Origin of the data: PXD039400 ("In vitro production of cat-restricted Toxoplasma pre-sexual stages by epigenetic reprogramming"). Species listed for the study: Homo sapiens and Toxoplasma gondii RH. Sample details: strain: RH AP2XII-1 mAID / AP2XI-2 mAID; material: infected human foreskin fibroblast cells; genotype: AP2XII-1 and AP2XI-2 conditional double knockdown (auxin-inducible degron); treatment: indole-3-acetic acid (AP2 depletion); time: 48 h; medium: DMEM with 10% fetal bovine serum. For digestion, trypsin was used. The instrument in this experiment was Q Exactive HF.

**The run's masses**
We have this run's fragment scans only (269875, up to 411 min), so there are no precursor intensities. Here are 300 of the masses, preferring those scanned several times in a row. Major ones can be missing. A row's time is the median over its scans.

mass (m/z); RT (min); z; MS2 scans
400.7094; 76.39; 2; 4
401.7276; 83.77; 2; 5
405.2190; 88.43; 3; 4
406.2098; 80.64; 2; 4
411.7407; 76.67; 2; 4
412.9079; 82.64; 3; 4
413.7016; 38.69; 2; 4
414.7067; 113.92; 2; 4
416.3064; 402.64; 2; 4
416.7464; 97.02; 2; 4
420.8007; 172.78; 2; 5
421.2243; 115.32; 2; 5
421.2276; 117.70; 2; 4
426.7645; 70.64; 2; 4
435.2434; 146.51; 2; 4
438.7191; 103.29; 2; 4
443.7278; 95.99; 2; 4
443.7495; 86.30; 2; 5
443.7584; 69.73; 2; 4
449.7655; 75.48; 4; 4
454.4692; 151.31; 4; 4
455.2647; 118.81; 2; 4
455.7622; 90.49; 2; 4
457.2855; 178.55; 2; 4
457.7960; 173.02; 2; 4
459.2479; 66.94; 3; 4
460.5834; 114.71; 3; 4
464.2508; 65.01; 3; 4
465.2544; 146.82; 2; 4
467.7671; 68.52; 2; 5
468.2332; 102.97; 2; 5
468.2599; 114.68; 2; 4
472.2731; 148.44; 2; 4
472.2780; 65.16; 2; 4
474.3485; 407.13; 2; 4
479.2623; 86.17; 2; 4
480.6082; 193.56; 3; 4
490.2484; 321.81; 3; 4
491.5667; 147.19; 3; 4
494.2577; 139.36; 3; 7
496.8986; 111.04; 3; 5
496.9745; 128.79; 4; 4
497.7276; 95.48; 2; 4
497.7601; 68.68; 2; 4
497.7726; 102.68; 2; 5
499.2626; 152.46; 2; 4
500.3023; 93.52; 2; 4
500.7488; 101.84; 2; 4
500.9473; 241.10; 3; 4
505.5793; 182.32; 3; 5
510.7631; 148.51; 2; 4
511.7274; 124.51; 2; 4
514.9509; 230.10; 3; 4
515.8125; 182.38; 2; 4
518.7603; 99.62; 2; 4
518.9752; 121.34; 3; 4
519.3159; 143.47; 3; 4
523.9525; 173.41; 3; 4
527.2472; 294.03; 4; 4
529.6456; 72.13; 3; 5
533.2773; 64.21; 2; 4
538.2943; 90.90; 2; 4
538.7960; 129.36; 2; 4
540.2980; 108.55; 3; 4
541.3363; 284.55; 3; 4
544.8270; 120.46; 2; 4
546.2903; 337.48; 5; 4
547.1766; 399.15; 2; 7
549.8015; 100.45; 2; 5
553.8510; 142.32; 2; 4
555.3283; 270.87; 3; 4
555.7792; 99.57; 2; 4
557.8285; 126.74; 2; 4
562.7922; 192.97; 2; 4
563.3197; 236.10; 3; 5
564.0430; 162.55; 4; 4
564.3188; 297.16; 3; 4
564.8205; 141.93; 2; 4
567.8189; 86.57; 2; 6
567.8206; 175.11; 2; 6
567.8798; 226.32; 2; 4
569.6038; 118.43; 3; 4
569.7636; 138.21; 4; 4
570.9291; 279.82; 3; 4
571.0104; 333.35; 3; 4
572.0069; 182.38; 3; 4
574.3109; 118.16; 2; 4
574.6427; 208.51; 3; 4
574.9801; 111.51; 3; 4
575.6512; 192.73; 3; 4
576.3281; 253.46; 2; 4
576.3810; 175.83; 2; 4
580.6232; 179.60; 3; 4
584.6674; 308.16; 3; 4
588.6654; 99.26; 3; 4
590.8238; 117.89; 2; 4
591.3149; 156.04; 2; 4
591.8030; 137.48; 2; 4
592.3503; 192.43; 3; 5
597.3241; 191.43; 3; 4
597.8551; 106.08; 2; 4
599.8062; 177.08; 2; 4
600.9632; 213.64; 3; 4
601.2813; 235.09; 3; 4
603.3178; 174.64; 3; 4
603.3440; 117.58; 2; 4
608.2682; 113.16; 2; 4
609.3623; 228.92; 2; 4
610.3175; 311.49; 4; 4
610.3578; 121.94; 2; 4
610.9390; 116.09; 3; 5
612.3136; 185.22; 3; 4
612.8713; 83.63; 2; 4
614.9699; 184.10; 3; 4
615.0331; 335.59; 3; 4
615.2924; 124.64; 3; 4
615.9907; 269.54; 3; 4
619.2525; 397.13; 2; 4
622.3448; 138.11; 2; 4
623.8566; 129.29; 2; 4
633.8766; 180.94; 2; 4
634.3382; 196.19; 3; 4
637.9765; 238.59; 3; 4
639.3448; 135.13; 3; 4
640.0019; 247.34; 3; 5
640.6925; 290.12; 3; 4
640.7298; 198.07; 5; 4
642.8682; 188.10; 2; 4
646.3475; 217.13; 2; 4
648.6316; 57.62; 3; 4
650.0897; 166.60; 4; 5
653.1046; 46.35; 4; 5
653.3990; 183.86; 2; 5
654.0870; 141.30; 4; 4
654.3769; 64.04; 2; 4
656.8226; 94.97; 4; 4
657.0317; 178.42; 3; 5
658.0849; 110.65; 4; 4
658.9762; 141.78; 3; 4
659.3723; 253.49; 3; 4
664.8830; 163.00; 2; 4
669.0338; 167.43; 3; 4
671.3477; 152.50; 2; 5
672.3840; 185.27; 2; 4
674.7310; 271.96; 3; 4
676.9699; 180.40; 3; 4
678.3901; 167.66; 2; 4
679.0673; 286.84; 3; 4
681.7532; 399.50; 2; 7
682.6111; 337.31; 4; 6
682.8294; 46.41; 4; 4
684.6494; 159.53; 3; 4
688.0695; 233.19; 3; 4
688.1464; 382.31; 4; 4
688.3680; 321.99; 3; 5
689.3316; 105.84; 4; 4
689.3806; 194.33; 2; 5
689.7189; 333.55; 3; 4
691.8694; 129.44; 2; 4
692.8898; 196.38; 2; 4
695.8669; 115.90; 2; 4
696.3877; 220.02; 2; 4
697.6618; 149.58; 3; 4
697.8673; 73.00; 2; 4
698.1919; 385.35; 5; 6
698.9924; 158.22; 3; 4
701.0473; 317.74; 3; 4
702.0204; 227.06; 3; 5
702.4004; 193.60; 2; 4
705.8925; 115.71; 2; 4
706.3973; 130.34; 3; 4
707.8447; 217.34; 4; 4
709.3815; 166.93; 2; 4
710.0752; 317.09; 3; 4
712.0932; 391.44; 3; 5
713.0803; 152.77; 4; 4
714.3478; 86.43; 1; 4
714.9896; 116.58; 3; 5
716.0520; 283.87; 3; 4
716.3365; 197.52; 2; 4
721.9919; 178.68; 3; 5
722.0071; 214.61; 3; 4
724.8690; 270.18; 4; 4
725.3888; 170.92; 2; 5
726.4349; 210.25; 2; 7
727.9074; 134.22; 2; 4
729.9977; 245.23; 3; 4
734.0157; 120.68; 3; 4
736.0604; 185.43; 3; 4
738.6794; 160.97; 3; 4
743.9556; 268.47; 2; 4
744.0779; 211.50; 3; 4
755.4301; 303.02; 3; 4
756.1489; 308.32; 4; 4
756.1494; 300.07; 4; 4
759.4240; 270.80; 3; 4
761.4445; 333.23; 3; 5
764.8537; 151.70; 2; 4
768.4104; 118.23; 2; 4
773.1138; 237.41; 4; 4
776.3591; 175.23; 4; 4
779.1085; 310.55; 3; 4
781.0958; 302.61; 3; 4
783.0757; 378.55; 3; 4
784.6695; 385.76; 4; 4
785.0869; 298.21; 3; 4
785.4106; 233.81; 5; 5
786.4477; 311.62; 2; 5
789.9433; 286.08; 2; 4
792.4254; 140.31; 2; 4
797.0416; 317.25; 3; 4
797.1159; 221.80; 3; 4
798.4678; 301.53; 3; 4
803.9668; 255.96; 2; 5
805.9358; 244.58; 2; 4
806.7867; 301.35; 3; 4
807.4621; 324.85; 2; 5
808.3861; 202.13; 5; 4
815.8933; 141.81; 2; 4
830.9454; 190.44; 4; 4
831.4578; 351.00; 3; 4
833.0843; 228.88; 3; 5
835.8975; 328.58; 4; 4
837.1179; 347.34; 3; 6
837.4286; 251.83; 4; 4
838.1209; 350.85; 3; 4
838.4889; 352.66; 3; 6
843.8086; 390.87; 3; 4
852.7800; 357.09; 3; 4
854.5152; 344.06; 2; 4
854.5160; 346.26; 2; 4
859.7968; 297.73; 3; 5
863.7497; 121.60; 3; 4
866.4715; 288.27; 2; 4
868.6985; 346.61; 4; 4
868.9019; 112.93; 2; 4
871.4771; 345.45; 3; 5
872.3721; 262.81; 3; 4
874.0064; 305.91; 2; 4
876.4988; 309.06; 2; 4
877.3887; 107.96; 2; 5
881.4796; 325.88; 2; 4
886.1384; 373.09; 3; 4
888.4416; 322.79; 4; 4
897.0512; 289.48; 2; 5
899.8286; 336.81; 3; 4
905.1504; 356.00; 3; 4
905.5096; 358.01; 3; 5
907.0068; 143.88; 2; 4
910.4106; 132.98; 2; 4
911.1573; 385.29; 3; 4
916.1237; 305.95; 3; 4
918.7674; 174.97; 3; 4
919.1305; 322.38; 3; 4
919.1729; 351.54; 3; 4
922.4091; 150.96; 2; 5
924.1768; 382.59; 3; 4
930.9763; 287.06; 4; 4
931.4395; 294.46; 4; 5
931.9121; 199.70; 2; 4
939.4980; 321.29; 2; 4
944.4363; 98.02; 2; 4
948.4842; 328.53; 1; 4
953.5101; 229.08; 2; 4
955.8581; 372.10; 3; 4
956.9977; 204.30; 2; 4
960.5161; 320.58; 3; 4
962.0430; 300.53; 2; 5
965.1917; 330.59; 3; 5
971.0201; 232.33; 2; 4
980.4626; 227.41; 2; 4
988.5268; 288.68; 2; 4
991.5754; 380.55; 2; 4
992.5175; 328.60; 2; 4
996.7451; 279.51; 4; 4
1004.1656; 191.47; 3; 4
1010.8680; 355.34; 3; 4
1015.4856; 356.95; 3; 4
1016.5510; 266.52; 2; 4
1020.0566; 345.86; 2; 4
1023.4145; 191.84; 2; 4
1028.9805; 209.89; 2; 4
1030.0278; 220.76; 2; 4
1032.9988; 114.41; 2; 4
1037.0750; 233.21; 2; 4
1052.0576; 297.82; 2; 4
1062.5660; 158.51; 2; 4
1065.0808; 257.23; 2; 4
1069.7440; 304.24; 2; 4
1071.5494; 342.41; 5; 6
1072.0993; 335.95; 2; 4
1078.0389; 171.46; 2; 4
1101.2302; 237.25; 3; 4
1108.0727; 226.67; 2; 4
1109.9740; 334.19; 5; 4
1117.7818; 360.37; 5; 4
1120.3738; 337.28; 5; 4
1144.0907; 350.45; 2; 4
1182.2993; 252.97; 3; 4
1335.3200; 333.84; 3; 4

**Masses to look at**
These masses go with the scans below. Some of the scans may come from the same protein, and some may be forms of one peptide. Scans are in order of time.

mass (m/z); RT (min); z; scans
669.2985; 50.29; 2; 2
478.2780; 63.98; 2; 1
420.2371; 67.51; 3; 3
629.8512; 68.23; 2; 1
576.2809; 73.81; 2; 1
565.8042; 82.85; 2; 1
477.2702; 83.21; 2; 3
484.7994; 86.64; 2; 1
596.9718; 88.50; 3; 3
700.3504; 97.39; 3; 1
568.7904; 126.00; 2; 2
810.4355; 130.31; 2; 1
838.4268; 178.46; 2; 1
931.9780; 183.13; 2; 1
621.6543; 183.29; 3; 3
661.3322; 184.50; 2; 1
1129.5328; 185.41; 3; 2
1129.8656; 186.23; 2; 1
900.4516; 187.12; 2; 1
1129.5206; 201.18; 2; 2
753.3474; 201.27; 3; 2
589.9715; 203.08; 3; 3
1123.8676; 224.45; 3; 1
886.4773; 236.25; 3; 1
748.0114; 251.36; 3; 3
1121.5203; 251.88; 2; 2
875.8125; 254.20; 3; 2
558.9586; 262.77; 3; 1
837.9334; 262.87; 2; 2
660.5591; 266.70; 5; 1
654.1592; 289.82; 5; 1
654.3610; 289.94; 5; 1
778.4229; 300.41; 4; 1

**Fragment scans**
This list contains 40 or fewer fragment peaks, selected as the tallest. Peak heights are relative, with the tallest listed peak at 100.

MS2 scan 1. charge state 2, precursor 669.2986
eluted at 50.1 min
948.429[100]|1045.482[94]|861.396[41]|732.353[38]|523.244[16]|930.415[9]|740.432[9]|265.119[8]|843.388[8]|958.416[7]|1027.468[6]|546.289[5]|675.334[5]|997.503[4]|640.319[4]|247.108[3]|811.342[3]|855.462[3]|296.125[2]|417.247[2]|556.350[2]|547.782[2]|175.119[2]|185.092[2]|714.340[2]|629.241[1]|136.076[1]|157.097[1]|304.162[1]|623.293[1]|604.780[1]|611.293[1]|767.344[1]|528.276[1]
Top candidate: EYPSEGEEIER
ID confidence: confident, 99%
Fragment ions: 136.08: imm. Y, 157.10: internal-PS-CO, 175.12: y1, 185.09: internal-PS, 265.12: a2, 304.16: y2, 417.25: y3, 523.24: y9++, 528.28: y4-H2O, 546.29: y4, 604.78: y10++, 629.24: internal-PSEGEE, 675.33: y5, 714.34: y6-H2O, 732.35: y6, 843.39: y7-H2O, 861.40: y7, 930.42: y8-H2O, 948.43: y8, 1027.47: y9-H2O, 1045.48: y9

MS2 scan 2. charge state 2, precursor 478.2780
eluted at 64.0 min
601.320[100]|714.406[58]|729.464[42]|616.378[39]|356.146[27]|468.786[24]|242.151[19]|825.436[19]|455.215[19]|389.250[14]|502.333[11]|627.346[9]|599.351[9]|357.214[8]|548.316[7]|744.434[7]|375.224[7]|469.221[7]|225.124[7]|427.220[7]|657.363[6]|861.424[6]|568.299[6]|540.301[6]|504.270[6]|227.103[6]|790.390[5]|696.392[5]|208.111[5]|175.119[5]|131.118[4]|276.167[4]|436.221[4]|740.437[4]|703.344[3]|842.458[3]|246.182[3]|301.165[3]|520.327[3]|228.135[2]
Top candidate: LQIPEEVK
ID confidence: confident, 99%
Fragment ions: 225.12: b2-NH3, 227.10: internal-PE, 242.15: b2, 246.18: y2, 301.17: y5++, 356.15: internal-PEE, 357.21: y3-H2O, 375.22: y3, 455.22: internal-PEEV, 504.27: y4, 601.32: y5, 696.39: y6-H2O, 714.41: y6, 825.44: y7-NH3, 842.46: y7

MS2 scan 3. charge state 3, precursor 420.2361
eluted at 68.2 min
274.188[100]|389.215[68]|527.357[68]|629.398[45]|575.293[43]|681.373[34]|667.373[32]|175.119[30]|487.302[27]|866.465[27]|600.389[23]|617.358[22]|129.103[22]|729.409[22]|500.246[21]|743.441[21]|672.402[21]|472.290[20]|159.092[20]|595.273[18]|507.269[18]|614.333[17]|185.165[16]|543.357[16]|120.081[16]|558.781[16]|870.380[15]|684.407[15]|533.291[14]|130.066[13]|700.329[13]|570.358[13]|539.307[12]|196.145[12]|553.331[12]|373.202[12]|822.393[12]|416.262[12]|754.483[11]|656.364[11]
Top candidate: KLLTNNWDVR
ID confidence: confident, 99%
Fragment ions: 159.09: imm. W, 175.12: y1, 274.19: y2, 389.22: y3, 553.33: b5-NH3, 570.36: b5, 575.29: y4, 667.37: b6-NH3, 684.41: b6

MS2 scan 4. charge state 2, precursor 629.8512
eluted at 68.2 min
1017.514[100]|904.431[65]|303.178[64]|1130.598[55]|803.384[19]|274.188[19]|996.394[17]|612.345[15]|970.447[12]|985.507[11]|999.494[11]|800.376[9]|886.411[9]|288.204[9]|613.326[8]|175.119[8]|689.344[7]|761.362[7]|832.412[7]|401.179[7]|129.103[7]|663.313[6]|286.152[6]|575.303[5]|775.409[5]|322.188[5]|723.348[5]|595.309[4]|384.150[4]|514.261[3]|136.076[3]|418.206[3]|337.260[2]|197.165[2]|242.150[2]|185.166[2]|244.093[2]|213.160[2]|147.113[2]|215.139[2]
Top candidate: KLLTNNWDVR
ID confidence: confident, 99%
Fragment ions: 175.12: y1, 215.14: internal-LT, 274.19: y2, 337.26: b3-H2O, 689.34: y5, 803.38: y6, 886.41: y7-H2O, 904.43: y7, 985.51: b8, 1017.51: y8, 1130.60: y9

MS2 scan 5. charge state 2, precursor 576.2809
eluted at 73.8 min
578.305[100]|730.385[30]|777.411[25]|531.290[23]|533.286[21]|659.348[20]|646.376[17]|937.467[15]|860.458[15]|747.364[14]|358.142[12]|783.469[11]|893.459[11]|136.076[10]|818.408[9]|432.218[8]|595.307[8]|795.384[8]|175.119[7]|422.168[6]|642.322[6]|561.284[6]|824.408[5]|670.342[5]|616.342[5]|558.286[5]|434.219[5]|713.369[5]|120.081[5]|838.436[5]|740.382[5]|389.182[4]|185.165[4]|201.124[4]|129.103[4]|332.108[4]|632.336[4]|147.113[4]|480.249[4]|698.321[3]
Top candidate: (-17.03)-QFYAQVQER
ID confidence: confident, 99%
Fragment ions: 120.08: imm. F, 136.08: imm. Y, 175.12: y1, 422.17: b3, 432.22: y3, 531.29: y4, 642.32: y5-NH3, 659.35: y5, 713.37: y6-NH3, 730.39: y6, 893.46: y7
Looks chimeric with: EVM(+15.99)MIVMQR/2 at m/z 576.78, with 434.22: y3, 533.29: y4, 646.38: y5, 777.41: y6

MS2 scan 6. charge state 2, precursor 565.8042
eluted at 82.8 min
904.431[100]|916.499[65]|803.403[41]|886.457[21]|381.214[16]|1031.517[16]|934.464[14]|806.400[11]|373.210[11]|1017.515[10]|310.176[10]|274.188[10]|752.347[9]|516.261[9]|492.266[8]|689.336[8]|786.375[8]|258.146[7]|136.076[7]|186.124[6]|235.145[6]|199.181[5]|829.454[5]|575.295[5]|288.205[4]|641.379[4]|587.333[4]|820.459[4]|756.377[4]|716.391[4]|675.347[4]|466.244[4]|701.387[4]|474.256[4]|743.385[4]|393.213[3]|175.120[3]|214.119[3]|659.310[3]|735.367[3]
Against scan 3, the neutral mass is about 128.09 Da lighter. Shared peaks include scan 3's y1, y2 and y4.
Top candidate: LLTNNWDVR
ID confidence: confident, 99%
Fragment ions: 175.12: y1, 199.18: a2, 274.19: y2, 575.30: y4, 689.34: y5, 904.43: y7, 1017.52: y8

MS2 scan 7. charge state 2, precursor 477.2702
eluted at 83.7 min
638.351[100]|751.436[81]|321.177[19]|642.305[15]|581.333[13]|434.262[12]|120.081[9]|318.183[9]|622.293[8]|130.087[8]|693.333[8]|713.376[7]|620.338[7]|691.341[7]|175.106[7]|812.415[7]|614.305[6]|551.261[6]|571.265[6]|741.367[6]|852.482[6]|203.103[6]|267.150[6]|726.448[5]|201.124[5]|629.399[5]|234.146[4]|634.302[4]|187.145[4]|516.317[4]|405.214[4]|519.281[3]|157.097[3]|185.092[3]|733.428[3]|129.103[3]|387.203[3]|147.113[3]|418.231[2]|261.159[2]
Top candidate: TTIGFLSSK
ID confidence: confident, 99%
Fragment ions: 120.08: imm. F, 129.10: y1-H2O, 130.09: y1-NH3, 147.11: y1, 175.11: a2, 185.09: b2-H2O, 201.12: internal-LS, 203.10: b2, 234.15: y2, 261.16: internal-FL, 318.18: internal-IGF, 321.18: y3, 405.21: internal-GFLS, 418.23: y8-NH3++, 434.26: y4, 581.33: y5, 620.34: y6-H2O, 638.35: y6, 733.43: y7-H2O, 751.44: y7, 852.48: y8

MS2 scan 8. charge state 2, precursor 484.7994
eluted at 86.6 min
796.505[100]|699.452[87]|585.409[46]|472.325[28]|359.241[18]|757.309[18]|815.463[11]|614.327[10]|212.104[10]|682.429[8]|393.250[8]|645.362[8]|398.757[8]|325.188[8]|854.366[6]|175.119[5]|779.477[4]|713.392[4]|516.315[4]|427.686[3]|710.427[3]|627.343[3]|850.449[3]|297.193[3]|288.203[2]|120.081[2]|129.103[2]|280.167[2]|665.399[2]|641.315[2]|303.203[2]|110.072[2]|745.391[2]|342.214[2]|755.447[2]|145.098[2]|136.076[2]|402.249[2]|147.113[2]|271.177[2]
Top candidate: ATPNLIAIR
ID confidence: confident, 99%
Fragment ions: 145.10: a2, 175.12: y1, 212.10: internal-PN, 271.18: y2-NH3, 288.20: y2, 325.19: internal-PNL, 342.21: y3-NH3, 359.24: y3, 398.76: y7++, 472.33: y4, 585.41: y5, 682.43: y6-NH3, 699.45: y6, 779.48: y7-NH3, 796.51: y7

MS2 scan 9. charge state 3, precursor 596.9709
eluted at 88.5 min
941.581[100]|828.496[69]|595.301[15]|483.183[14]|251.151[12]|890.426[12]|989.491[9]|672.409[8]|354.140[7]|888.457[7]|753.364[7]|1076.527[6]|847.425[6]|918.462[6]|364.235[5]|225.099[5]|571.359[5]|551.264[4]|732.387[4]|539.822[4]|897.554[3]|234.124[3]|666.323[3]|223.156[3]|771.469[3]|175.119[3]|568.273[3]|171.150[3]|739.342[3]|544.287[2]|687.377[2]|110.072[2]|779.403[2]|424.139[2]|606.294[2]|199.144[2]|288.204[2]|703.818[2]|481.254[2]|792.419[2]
Top candidate: VVIAGSGSEVHFC(+57.02)VEAK
ID confidence: probable, 90%
Fragment ions: 110.07: imm. H, 171.15: a2, 199.14: b2, 551.26: y9-NH3++, 606.29: y5, 703.82: y13++, 739.34: y14++, 753.36: y6, 890.43: y7, 989.49: y8

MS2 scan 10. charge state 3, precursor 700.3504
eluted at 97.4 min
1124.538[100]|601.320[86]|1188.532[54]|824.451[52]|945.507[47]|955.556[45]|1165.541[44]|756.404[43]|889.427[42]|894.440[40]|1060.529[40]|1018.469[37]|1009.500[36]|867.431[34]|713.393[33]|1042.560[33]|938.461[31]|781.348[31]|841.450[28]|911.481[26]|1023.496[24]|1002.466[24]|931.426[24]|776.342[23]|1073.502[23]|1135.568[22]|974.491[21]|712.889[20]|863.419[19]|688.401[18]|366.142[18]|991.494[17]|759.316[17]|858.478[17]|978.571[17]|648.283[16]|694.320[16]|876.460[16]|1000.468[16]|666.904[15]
Top candidate: EQC(+57.02)GLSPDEKLQIPEEVK
ID confidence: probable, 90%
Fragment ions: 601.32: y5, 712.89: y12++, 713.39: y12++ iso1, 756.40: y13++, 824.45: y7-H2O, 841.45: y15++, 955.56: y8

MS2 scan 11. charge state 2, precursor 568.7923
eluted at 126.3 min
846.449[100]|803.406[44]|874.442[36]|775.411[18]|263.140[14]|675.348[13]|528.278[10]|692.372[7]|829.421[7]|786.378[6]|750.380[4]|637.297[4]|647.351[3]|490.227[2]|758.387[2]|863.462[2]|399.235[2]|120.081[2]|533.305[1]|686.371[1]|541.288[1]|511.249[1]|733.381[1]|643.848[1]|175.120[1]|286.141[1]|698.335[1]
Top candidate: RIEEFQAPF
ID confidence: confident, 99%
Fragment ions: 120.08: imm. F, 263.14: y2, 399.24: b3, 511.25: b4-NH3, 528.28: b4, 647.35: a5, 675.35: b5, 775.41: a6, 786.38: b6-NH3, 803.41: b6, 846.45: a7, 874.44: b7

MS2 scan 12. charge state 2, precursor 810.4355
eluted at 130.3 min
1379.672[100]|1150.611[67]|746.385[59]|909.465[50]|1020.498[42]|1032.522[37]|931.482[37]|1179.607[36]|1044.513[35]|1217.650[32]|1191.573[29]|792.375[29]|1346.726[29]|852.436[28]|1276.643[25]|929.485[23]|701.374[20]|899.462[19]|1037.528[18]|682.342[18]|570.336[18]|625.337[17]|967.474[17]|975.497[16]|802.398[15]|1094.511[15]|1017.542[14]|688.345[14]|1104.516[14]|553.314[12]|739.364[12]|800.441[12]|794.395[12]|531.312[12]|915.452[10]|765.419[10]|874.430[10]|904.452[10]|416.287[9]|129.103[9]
Top candidate: SSVPVLQGSSFDGVIK
ID confidence: confident, 99%
Fragment ions: 129.10: y1-H2O, 416.29: y4, 531.31: y5, 625.34: y12++, 765.42: y7, 852.44: y8, 909.47: y9, 1020.50: y10-NH3, 1037.53: y10, 1150.61: y11, 1346.73: y13

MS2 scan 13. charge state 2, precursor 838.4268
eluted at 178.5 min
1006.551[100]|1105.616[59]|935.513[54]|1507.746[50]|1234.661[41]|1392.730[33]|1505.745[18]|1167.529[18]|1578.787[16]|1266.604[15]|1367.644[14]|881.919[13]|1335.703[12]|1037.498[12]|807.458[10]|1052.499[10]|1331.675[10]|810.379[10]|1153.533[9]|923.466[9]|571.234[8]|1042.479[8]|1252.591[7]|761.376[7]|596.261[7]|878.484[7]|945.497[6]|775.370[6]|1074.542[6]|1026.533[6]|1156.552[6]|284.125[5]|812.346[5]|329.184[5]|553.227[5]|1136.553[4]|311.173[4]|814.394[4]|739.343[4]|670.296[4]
Top candidate: PADGTEVAGAYAVWLR
ID confidence: confident, 99%
Fragment ions: 284.13: b3, 553.23: b6-H2O, 571.23: b6, 670.30: b7, 807.46: y6, 878.48: y7, 935.51: y8, 1006.55: y9, 1105.62: y10, 1234.66: y11, 1335.70: y12, 1392.73: y13, 1507.75: y14, 1578.79: y15

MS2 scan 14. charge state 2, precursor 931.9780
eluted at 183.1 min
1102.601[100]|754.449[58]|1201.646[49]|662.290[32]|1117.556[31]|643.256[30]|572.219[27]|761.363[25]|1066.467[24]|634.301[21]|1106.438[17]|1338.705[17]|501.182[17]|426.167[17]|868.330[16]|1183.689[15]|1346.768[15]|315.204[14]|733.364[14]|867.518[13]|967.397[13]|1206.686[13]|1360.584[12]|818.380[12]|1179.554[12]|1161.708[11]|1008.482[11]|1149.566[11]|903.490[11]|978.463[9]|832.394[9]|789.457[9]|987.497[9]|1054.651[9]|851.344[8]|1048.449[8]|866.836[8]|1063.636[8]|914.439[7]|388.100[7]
Top candidate: YFDVHVGLPTFGGSAPAK
ID confidence: probable, 90%
Fragment ions: 315.20: y3, 426.17: b3, 634.30: a5, 662.29: b5, 733.36: a6, 761.36: b6, 818.38: b7, 1102.60: y12, 1201.65: y13, 1338.71: y14

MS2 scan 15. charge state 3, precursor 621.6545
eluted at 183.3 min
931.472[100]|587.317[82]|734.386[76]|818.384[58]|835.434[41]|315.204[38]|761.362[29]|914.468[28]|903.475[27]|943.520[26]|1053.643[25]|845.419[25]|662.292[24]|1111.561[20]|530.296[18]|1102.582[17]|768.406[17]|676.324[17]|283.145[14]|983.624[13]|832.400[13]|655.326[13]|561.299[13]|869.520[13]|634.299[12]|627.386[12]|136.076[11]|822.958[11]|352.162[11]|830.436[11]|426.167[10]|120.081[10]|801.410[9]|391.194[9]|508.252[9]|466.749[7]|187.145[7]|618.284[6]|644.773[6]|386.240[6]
The same neutral mass as scan 14, in a different charge state and at about the same time. Shared peaks include scan 14's b3, b5, b6, b7, y3 and y12.
Top candidate: YFDVHVGLPTFGGSAPAK
ID confidence: confident, 99%
Fragment ions: 120.08: imm. F, 136.08: imm. Y, 283.15: a2, 315.20: y3, 352.16: internal-DVH, 386.24: y4, 426.17: b3, 466.75: y10++, 530.30: y6, 587.32: y7, 634.30: a5, 662.29: b5, 734.39: y8, 761.36: b6, 768.41: y16-NH3++, 818.38: b7, 835.43: y9, 903.48: a8, 914.47: y10-H2O, 931.47: b8, 1102.58: y12, 1111.56: b10-H2O

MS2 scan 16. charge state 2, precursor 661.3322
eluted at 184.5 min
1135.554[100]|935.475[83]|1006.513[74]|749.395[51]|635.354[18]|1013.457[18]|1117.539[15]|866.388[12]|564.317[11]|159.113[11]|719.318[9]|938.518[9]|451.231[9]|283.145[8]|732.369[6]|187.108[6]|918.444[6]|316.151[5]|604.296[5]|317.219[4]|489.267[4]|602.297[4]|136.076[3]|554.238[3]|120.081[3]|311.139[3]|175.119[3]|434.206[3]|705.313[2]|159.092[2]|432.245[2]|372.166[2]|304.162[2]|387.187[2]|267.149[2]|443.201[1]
Top candidate: SVEAWNALFER
ID confidence: confident, 99%
Fragment ions: 120.08: imm. F, 159.09: imm. W, 159.11: a2, 175.12: y1, 187.11: b2, 304.16: y2, 316.15: b3, 372.17: internal-AWN, 387.19: b4, 434.21: y3-NH3, 443.20: internal-AWNA, 451.23: y3, 564.32: y4, 635.35: y5, 732.37: y6-NH3, 749.40: y6, 918.44: y7-NH3, 935.48: y7, 1006.51: y8, 1117.54: y9-H2O, 1135.55: y9

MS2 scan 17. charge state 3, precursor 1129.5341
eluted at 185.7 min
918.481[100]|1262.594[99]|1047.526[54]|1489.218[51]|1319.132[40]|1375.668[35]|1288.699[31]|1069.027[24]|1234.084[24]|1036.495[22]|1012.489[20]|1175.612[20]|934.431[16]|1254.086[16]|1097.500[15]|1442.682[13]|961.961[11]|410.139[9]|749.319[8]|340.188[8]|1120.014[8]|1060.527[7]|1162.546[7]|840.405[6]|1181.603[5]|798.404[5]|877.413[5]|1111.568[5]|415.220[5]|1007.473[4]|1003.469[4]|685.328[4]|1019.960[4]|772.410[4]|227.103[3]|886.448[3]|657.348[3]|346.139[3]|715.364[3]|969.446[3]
Top candidate: DFM(+15.99)PELIGGSADLTGSNC(+57.02)TDLKEPSFQVANR via the M+1 peak
ID confidence: probable, 90%
Fragment ions: 227.10: internal-PE, 340.19: internal-PEL, 346.14: b3-CH4SO, 410.14: b3, 749.32: b6, 798.40: b7-CH4SO, 918.48: y8, 961.96: y17++, 1003.47: y18-H2O++, 1012.49: y18++, 1047.53: y9, 1069.03: y19++, 1175.61: y10, 1234.08: y23++, 1254.09: y24-NH3++, 1262.59: y24++, 1288.70: y11, 1319.13: y25++, 1375.67: y26++

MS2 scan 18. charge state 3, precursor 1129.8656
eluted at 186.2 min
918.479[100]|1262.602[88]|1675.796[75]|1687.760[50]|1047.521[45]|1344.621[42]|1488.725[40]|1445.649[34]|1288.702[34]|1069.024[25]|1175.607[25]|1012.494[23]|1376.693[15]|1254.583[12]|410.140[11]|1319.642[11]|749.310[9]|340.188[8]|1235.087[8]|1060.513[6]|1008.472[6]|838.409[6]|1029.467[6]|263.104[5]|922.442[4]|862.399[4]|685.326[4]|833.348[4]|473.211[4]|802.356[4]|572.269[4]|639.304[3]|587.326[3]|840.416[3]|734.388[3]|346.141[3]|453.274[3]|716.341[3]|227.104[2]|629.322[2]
Top candidate: DFM(+15.99)PELIGGSADLTGSNC(+57.02)TDLKEPSFQVANR via the M+2 peak
ID confidence: probable, 90%
Fragment ions: 227.10: internal-PE, 263.10: b2, 340.19: internal-PEL, 346.14: b3-CH4SO, 410.14: b3, 453.27: internal-PELI, 587.33: y5, 734.39: y6, 749.31: b6, 862.40: b7, 918.48: y8, 1012.49: y18++, 1047.52: y9, 1060.51: y19-NH3++, 1069.02: y19++, 1175.61: y10, 1262.60: y24++, 1288.70: y11, 1344.62: b13-H2O, 1445.65: b14-H2O, 1488.73: y28++

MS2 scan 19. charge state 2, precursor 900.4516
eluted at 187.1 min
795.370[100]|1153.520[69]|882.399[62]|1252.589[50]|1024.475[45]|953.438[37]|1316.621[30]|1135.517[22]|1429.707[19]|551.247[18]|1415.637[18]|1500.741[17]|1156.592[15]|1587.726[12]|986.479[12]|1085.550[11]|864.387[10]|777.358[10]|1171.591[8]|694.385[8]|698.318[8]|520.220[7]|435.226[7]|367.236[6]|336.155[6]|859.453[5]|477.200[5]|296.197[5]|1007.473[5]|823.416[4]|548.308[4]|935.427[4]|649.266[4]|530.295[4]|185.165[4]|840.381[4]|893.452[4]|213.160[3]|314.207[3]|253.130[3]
Top candidate: VLTAYVEAASPFGW(+31.99)EK
ID confidence: probable, 85%
Fragment ions: 185.17: a2, 213.16: b2, 296.20: b3-H2O, 314.21: b3, 336.16: internal-TAY, 367.24: b4-H2O, 435.23: internal-TAYV, 477.20: y3-NH3, 520.22: internal-PFGW(+31.99), 530.30: b5-H2O, 548.31: b5, 551.25: y4, 649.27: internal-PFGW(+31.99)E, 698.32: y5, 777.36: y6-H2O, 795.37: y6, 864.39: y7-H2O, 882.40: y7, 935.43: y8-H2O, 953.44: y8, 1024.48: y9, 1135.52: y10-H2O, 1153.52: y10, 1252.59: y11, 1415.64: y12, 1587.73: y14

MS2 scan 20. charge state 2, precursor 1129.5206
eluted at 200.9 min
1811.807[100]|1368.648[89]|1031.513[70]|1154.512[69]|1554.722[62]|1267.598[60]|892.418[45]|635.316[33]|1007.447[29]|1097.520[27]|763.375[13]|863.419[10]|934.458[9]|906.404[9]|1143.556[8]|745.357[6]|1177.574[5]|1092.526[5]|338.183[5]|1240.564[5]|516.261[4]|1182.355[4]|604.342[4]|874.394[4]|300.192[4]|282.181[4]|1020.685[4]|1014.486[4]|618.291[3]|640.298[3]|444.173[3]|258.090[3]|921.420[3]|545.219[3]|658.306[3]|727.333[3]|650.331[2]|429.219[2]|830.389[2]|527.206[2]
Top candidate: LVSM(+15.99)PC(+57.02)WTLFDEQPAEYR
ID confidence: confident, 99%
Fragment ions: 258.09: internal-PC(+57.02), 282.18: b3-H2O, 300.19: b3, 338.18: y2, 429.22: b4-H2O, 444.17: internal-PC(+57.02)W, 545.22: internal-PC(+57.02)WT, 618.29: y5-NH3, 635.32: y5, 658.31: internal-PC(+57.02)WTL, 745.36: y6-H2O, 763.38: y6, 892.42: y7, 906.40: y14++, 1007.45: y8, 1097.52: parent-CH4SO++, 1154.51: y9, 1267.60: y10, 1368.65: y11, 1554.72: y12, 1811.81: y14

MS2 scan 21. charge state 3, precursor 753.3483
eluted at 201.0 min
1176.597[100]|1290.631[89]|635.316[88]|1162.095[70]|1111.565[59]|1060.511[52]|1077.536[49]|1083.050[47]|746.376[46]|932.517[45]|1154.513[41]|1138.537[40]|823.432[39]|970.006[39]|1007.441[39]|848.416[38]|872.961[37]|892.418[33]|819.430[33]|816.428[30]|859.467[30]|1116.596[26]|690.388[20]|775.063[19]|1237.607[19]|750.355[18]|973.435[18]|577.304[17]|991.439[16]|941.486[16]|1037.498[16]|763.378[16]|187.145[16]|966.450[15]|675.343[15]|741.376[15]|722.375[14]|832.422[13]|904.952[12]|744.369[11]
The same neutral mass as scan 20, in a different charge state and at about the same time. Recurring here: scan 20's y5, y6, y7, y8 and y9.
Top candidate: LVSM(+15.99)PC(+57.02)WTLFDEQPAEYR
ID confidence: probable, 90%
Fragment ions: 635.32: y5, 763.38: y6, 892.42: y7, 973.44: b8-H2O, 991.44: b8, 1007.44: y8, 1154.51: y9
Looks chimeric with: TLNDELEIIEGMK/2 at m/z 752.88, with 577.30: y5, 690.39: y6, 819.43: y7, 932.52: y8, 1290.63: y11

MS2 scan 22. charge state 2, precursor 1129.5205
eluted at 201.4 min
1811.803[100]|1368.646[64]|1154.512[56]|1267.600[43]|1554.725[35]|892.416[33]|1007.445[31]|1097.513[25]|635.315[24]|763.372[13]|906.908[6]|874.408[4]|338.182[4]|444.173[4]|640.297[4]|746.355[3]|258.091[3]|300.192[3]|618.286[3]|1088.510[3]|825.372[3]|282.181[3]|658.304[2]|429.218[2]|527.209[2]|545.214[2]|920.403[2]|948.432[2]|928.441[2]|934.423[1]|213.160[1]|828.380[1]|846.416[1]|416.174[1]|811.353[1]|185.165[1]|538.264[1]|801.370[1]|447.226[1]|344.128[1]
The same precursor as scan 20. The peaks in common include scan 20's y6, y7, y8, y9, y10, y11, y12 and y14.
Top candidate: LVSM(+15.99)PC(+57.02)WTLFDEQPAEYR
ID confidence: confident, 99%
Fragment ions: 185.17: a2, 213.16: b2, 258.09: internal-PC(+57.02), 282.18: b3-H2O, 300.19: b3, 338.18: y2, 429.22: b4-H2O, 444.17: internal-PC(+57.02)W, 447.23: b4, 538.26: y4, 545.21: internal-PC(+57.02)WT, 618.29: y5-NH3, 635.32: y5, 658.30: internal-PC(+57.02)WTL, 746.36: y6-NH3, 763.37: y6, 874.41: y7-H2O, 892.42: y7, 1007.45: y8, 1097.51: parent-CH4SO++, 1154.51: y9, 1267.60: y10, 1368.65: y11, 1554.73: y12, 1811.80: y14

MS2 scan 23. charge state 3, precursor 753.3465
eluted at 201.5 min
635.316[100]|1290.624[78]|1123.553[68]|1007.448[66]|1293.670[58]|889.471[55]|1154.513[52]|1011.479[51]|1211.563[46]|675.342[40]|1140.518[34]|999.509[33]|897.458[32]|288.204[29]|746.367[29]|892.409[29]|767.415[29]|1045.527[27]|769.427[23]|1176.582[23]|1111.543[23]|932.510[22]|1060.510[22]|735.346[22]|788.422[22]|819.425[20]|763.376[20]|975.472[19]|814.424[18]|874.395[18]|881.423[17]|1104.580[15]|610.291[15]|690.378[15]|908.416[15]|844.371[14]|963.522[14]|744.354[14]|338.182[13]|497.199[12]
The same precursor as scan 21. The peaks in common include that scan's y5, y6, y7, y8 and y9.
Top candidate: LVSM(+15.99)PC(+57.02)WTLFDEQPAEYR
ID confidence: probable, 90%
Fragment ions: 338.18: y2, 635.32: y5, 763.38: y6, 892.41: y7, 1007.45: y8, 1154.51: y9

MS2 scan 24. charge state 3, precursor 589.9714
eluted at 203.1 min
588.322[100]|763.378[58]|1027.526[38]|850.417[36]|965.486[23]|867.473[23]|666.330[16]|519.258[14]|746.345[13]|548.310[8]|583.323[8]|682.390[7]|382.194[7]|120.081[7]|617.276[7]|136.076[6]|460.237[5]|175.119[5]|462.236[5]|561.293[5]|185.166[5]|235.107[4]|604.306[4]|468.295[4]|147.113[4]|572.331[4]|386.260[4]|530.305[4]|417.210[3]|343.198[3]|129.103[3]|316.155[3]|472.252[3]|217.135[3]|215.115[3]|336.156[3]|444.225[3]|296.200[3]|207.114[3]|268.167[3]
Against scan 19, the neutral mass is about 32.00 Da lighter. Shared peaks include scan 19's b5. Moved by the same mass: that scan's y4 to 519.26, y5 to 666.33, y6 to 763.38, y7 to 850.42.
Top candidate: VLTAYVEAASPFGWEK
ID confidence: probable, 90%
Fragment ions: 120.08: imm. F, 129.10: y1-H2O, 136.08: imm. Y, 147.11: y1, 185.17: a2, 207.11: internal-AY-CO, 235.11: internal-AY, 296.20: b3-H2O, 336.16: internal-TAY, 382.19: y6++, 444.23: y3-H2O, 462.24: y3, 519.26: y4, 530.31: b5-H2O, 548.31: b5, 617.28: internal-PFGWE, 666.33: y5, 763.38: y6, 850.42: y7
Looks chimeric with: AQSDLAQALNAVDAHLK/3 at m/z 588.98, with 468.30: y4, 583.32: y5, 682.39: y6, 867.47: y8

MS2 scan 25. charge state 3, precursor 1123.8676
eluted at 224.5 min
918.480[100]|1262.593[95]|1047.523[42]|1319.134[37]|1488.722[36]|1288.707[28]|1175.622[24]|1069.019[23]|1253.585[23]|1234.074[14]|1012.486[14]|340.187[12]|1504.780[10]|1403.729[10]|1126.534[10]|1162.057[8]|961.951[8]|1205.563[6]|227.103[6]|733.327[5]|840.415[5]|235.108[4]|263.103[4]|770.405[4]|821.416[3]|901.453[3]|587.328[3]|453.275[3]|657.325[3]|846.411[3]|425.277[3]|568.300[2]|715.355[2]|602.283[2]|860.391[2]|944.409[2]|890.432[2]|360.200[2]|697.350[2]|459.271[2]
Top candidate: DFMPELIGGSADLTGSNC(+57.02)TDLKEPSFQVANR
ID confidence: confident, 99%
Fragment ions: 227.10: internal-PE, 235.11: a2, 263.10: b2, 340.19: internal-PEL, 360.20: y3, 453.28: internal-PELI, 459.27: y4, 587.33: y5, 733.33: b6, 846.41: b7, 901.45: y8-NH3, 918.48: y8, 961.95: y17++, 1012.49: y18++, 1047.52: y9, 1069.02: y19++, 1126.53: y20++, 1162.06: y21++, 1175.62: y10, 1205.56: y22++, 1234.07: y23++, 1253.59: y24-H2O++, 1262.59: y24++, 1288.71: y11, 1319.13: y25++, 1403.73: y12, 1488.72: y28++, 1504.78: y13

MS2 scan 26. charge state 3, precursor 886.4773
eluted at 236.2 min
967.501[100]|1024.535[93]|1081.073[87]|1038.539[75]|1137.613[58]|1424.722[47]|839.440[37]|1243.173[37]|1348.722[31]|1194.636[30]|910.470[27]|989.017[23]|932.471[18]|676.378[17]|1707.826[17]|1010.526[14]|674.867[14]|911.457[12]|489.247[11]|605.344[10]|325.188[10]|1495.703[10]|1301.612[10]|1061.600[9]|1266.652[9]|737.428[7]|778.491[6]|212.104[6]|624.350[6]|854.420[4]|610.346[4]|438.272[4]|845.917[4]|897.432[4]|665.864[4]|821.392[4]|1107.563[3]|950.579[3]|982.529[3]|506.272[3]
Top candidate: ATPNLIAIRPADGTEVAGAYAVW(+31.99)LR
ID confidence: probable, 85%
Fragment ions: 212.10: internal-PN, 325.19: internal-PNL, 438.27: internal-PNLI, 489.25: y3-NH3, 506.27: y3, 605.34: y4, 676.38: y5, 839.44: y6, 845.92: y16-NH3++, 854.42: y16++, 910.47: y7, 932.47: y17++, 950.58: b9, 967.50: y8, 982.53: b20-H2O++, 989.02: y18++, 1024.54: y19++, 1038.54: y9, 1081.07: y20++, 1137.61: y10, 1194.64: y22++, 1243.17: y23++, 1266.65: y11, 1424.72: y13, 1707.83: y16

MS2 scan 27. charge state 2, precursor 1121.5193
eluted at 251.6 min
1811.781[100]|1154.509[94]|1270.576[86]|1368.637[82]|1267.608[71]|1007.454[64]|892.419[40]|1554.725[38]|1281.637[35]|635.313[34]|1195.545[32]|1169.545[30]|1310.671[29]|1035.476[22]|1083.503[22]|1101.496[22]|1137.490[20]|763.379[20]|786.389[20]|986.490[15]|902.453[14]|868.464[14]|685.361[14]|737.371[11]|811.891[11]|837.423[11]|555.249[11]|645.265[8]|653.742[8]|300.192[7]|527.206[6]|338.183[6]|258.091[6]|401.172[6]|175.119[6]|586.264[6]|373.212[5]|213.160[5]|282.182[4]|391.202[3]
Against scan 23, the neutral mass is about 15.99 Da lighter. The peaks in common include scan 23's y2, y5, y6, y7, y8 and y9.
Top candidate: LVSMPC(+57.02)WTLFDEQPAEYR
ID confidence: confident, 99%
Fragment ions: 175.12: y1, 213.16: b2, 258.09: internal-PC(+57.02), 282.18: b3-H2O, 300.19: b3, 338.18: y2, 635.31: y5, 763.38: y6, 892.42: y7, 1007.45: y8, 1137.49: y9-NH3, 1154.51: y9, 1267.61: y10, 1368.64: y11, 1554.73: y12, 1811.78: y14

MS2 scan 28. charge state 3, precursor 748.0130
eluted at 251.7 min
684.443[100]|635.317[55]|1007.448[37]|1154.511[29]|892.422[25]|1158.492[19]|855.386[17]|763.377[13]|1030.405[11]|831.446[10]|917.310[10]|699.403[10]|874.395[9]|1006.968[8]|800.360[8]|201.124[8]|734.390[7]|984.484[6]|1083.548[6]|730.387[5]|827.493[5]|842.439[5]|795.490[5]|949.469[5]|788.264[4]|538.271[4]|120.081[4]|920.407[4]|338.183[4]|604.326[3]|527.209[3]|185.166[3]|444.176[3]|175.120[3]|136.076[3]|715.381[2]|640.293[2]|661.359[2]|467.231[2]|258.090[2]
The same neutral mass as scan 27, in a different charge state and at about the same time. Shared peaks include scan 27's y1, y2, y5, y6, y7, y8 and y9.
Top candidate: LVSMPC(+57.02)WTLFDEQPAEYR
ID confidence: probable, 90%
Fragment ions: 120.08: imm. F, 136.08: imm. Y, 175.12: y1, 185.17: a2, 258.09: internal-PC(+57.02), 338.18: y2, 467.23: y3, 538.27: y4, 635.32: y5, 763.38: y6, 874.40: b7, 892.42: y7, 1007.45: y8, 1154.51: y9

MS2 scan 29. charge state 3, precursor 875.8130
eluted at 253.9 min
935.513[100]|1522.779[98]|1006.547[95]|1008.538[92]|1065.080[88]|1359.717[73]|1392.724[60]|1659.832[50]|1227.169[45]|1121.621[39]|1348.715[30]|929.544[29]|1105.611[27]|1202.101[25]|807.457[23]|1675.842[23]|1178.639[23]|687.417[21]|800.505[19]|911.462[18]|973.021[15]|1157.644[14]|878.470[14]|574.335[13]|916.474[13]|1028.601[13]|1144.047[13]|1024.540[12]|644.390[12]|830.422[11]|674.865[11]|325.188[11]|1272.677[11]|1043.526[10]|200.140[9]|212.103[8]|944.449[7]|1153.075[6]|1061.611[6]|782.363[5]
Against scan 26, this peptide measures about 31.99 Da lighter. Moved by the same mass: that scan's y5 to 644.39, y6 to 807.46, y8 to 935.51, y9 to 1006.55, y10 to 1105.61.
Top candidate: ATPNLIAIRPADGTEVAGAYAVWLR
ID confidence: confident, 99%
Fragment ions: 212.10: internal-PN, 325.19: internal-PNL, 644.39: y5, 807.46: y6, 916.47: y17++, 935.51: y8, 973.02: y18++, 1006.55: y9, 1008.54: y19++, 1065.08: y20++, 1105.61: y10, 1121.62: y21++, 1178.64: y22++, 1227.17: y23++, 1392.72: y13, 1675.84: y16

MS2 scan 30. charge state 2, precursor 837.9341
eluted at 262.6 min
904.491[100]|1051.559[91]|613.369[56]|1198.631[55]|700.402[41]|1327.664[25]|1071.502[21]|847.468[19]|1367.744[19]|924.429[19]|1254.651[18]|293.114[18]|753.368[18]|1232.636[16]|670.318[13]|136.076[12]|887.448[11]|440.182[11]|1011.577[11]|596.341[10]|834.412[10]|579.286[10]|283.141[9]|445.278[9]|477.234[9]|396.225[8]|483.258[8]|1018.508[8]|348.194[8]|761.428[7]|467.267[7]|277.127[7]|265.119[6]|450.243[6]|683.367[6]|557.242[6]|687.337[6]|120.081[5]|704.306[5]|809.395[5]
Top candidate: ALYEFFGFSPANIAK
ID confidence: confident, 99%
Fragment ions: 120.08: imm. F, 136.08: imm. Y, 265.12: internal-YE-CO, 283.14: internal-PAN, 293.11: internal-YE, 348.19: b3, 396.23: internal-PANI, 440.18: internal-YEF, 445.28: y4, 477.23: b4, 596.34: y6-NH3, 613.37: y6, 683.37: y7-NH3, 700.40: y7, 753.37: b6-H2O, 847.47: y8, 904.49: y9, 1051.56: y10, 1198.63: y11, 1327.66: y12

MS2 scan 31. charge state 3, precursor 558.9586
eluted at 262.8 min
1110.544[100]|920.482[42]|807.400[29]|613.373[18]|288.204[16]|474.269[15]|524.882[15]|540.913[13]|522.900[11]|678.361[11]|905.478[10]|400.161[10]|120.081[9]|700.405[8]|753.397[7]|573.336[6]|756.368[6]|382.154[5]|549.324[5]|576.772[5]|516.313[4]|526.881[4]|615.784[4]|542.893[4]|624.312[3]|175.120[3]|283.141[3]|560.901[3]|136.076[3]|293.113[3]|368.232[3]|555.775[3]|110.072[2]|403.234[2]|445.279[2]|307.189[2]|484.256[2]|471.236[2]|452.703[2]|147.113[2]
The same neutral mass as scan 30, in a different charge state and at about the same time. Shared peaks include that scan's y4, y6 and y7.
Top candidate: ALYEFFGFSPANIAK
ID confidence: probable, 90%
Fragment ions: 120.08: imm. F, 136.08: imm. Y, 147.11: y1, 307.19: y6++, 445.28: y4, 516.31: y5, 613.37: y6, 624.31: b5, 700.41: y7
Looks chimeric with: DFHPLVGRDDLEDFVADLR/4 at m/z 558.03, with 175.12: y1, 288.20: y2, 400.16: b3, 403.23: y3, 474.27: y4, 573.34: y5

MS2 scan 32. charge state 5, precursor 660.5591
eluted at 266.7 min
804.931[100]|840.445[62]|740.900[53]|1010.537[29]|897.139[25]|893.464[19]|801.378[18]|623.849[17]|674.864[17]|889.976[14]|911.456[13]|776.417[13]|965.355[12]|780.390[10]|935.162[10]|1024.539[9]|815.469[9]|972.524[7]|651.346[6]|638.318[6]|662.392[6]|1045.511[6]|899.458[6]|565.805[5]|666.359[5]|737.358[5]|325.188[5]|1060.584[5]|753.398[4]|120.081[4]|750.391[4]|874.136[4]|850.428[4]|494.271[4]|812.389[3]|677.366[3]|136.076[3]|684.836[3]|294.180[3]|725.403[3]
Top candidate: ATPNLIAIRPADGTEVAGAYAVW(+31.99)LRDELKR
ID confidence: unlikely, 35%
Fragment ions: 136.08: imm. Y, 325.19: internal-PNL, 494.27: y11+++, 565.81: y8-NH3++, 623.85: y9++, 740.90: y11++, 776.42: y12++, 804.93: y13++, 840.45: y14++, 889.98: y15++, 897.14: y24+++, 972.52: y26+++, 1010.54: y27+++, 1024.54: y18-H2O++

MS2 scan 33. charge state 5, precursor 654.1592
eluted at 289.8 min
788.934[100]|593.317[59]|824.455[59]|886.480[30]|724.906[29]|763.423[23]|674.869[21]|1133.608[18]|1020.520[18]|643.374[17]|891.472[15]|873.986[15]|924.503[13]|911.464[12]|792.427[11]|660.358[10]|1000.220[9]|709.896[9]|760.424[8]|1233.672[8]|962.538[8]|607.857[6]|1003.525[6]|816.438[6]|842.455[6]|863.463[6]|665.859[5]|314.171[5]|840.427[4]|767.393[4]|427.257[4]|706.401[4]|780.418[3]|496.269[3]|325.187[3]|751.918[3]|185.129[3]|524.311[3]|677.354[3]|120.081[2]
Top candidate: ATPNLIAIRPADGTEVAGAYAVWLRDELKR
ID confidence: probable, 90%
Fragment ions: 325.19: internal-PNL, 607.86: y9++, 643.37: y10++, 724.91: y11++, 751.92: y12-NH3++, 760.42: y12++, 780.42: y13-NH3++, 788.93: y13++, 824.46: y14++, 873.99: y15++, 886.48: y24+++
Looks chimeric with: LAELLVSVLEQGLPPSHR/3 at m/z 653.38, with 185.13: b2, 314.17: b3, 427.26: b4, 593.32: y5, 706.40: y6, 763.42: y7, 1020.52: y9, 1133.61: y10

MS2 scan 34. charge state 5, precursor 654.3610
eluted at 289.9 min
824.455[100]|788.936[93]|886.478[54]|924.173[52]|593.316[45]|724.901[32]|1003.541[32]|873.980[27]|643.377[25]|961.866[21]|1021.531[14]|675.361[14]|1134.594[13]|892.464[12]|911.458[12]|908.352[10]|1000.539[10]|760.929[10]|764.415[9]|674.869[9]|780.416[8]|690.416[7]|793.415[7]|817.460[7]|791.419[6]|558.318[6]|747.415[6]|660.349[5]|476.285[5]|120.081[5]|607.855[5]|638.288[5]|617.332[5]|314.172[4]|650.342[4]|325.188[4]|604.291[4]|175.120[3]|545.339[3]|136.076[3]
Top candidate: ATPNLIAIRPADGTEVAGAYAVWLRDELKR via the M+1 peak
ID confidence: likely, 75%
Runners-up: ATPN(+0.98)LIAIRPADGTEVAGAYAVWLRDELKR [unlikely, 10%]
Fragment ions (best match): 136.08: imm. Y, 175.12: y1, 325.19: internal-PNL, 545.34: y4, 558.32: y8++, 607.86: y9++, 643.38: y10++, 724.90: y11++, 780.42: y13-NH3++, 788.94: y13++, 824.46: y14++, 873.98: y15++, 886.48: y24+++, 924.17: y25+++, 961.87: y26+++

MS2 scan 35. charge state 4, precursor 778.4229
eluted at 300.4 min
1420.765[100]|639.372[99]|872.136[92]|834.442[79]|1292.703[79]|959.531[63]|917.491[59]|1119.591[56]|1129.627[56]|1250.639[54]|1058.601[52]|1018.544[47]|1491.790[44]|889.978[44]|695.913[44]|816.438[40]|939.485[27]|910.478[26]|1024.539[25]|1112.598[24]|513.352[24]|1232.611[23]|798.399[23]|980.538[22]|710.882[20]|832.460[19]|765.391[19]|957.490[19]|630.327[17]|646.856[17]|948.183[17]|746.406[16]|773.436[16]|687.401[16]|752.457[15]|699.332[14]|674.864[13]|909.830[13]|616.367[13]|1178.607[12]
Against scan 33, this peptide measures about 156.10 Da lighter. Moved by the same mass, divided by the ion's charge: scan 33's y11++ to 646.86 (y10++ here), y13++ to 710.88 (y12++ here), y14++ to 746.41 (y13++ here), y24+++ to 834.44 (y23+++ here).
Top candidate: ATPNLIAIRPADGTEVAGAYAVWLRDELK
ID confidence: probable, 90%
Fragment ions: 646.86: y10++, 710.88: y12++, 746.41: y13++, 834.44: y23+++, 872.14: y24+++, 909.83: y25+++, 939.49: y17++, 959.53: y7, 1018.54: b21-NH3++, 1058.60: y8, 1112.60: y9-NH3, 1129.63: y9, 1292.70: y10, 1420.77: y12, 1491.79: y13

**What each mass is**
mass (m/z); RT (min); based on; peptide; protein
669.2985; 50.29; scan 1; EYPSEGEEIER; transketolase (A0A0F7UQR5)
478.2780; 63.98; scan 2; LQIPEEVK; transketolase (A0A0F7UQR5)
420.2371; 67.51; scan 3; KLLTNNWDVR; transketolase (A0A0F7UQR5)
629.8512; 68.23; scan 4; KLLTNNWDVR; transketolase (A0A0F7UQR5)
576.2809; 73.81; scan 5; (-17.03)-QFYAQVQER; transketolase (A0A0F7UQR5)
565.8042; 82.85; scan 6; LLTNNWDVR; transketolase (A0A0F7UQR5)
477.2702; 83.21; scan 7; TTIGFLSSK; transketolase (A0A0F7UQR5)
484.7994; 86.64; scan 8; ATPNLIAIR; transketolase (A0A0F7UQR5)
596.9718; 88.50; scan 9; VVIAGSGSEVHFC(+57.02)VEAK; transketolase (A0A0F7UQR5)
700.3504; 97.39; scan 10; EQC(+57.02)GLSPDEKLQIPEEVK; transketolase (A0A0F7UQR5)
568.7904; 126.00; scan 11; RIEEFQAPF; transketolase (A0A0F7UQR5)
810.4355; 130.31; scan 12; SSVPVLQGSSFDGVIK; transketolase (A0A0F7UQR5)
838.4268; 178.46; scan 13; PADGTEVAGAYAVWLR; transketolase (A0A0F7UQR5)
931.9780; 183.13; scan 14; YFDVHVGLPTFGGSAPAK; transketolase (A0A0F7UQR5)
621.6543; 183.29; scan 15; YFDVHVGLPTFGGSAPAK; transketolase (A0A0F7UQR5)
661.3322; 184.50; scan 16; SVEAWNALFER; transketolase (A0A0F7UQR5)
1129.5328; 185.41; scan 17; DFM(+15.99)PELIGGSADLTGSNC(+57.02)TDLKEPSFQVANR via the M+1 peak; transketolase (A0A0F7UQR5)
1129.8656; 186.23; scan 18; DFM(+15.99)PELIGGSADLTGSNC(+57.02)TDLKEPSFQVANR via the M+2 peak; transketolase (A0A0F7UQR5)
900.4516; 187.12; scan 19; VLTAYVEAASPFGW(+31.99)EK; transketolase (A0A0F7UQR5)
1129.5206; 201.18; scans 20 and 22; LVSM(+15.99)PC(+57.02)WTLFDEQPAEYR; transketolase (A0A0F7UQR5)
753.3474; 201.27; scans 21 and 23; LVSM(+15.99)PC(+57.02)WTLFDEQPAEYR; transketolase (A0A0F7UQR5)
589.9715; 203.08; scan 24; VLTAYVEAASPFGWEK; transketolase (A0A0F7UQR5)
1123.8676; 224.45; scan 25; DFMPELIGGSADLTGSNC(+57.02)TDLKEPSFQVANR; transketolase (A0A0F7UQR5)
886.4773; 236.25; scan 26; ATPNLIAIRPADGTEVAGAYAVW(+31.99)LR; transketolase (A0A0F7UQR5)
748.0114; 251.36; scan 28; LVSMPC(+57.02)WTLFDEQPAEYR; transketolase (A0A0F7UQR5)
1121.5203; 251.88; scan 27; LVSMPC(+57.02)WTLFDEQPAEYR; transketolase (A0A0F7UQR5)
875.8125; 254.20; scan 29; ATPNLIAIRPADGTEVAGAYAVWLR; transketolase (A0A0F7UQR5)
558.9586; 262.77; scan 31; ALYEFFGFSPANIAK; transketolase (A0A0F7UQR5)
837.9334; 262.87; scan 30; ALYEFFGFSPANIAK; transketolase (A0A0F7UQR5)
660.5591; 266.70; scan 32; ATPNLIAIRPADGTEVAGAYAVW(+31.99)LRDELKR (only a guess); transketolase (A0A0F7UQR5), if the peptide is right
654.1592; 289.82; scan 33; ATPNLIAIRPADGTEVAGAYAVWLRDELKR; transketolase (A0A0F7UQR5)
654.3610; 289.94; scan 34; ATPNLIAIRPADGTEVAGAYAVWLRDELKR via the M+1 peak (uncertain); transketolase (A0A0F7UQR5)
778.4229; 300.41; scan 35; ATPNLIAIRPADGTEVAGAYAVWLRDELK; transketolase (A0A0F7UQR5)

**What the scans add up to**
- Scans 1, 2, 3, 4, 5, 6, 7, 8, 9, 10, 11, 12, 13, 14, 15, 16, 17, 18, 19, 20, 21, 22, 23, 24, 25, 26, 27, 28, 29, 30, 31, 33, 34 and 35: 21 peptides of transketolase (BN1205_009730, A0A0F7UQR5, Toxoplasma gondii). These scans cover residues 502-510, 531-557, 561-571, 575-585, 626-656, 740-769, 778-793, 809-853 and 867-924 of its 924 residues. Scan 32 may belong here too.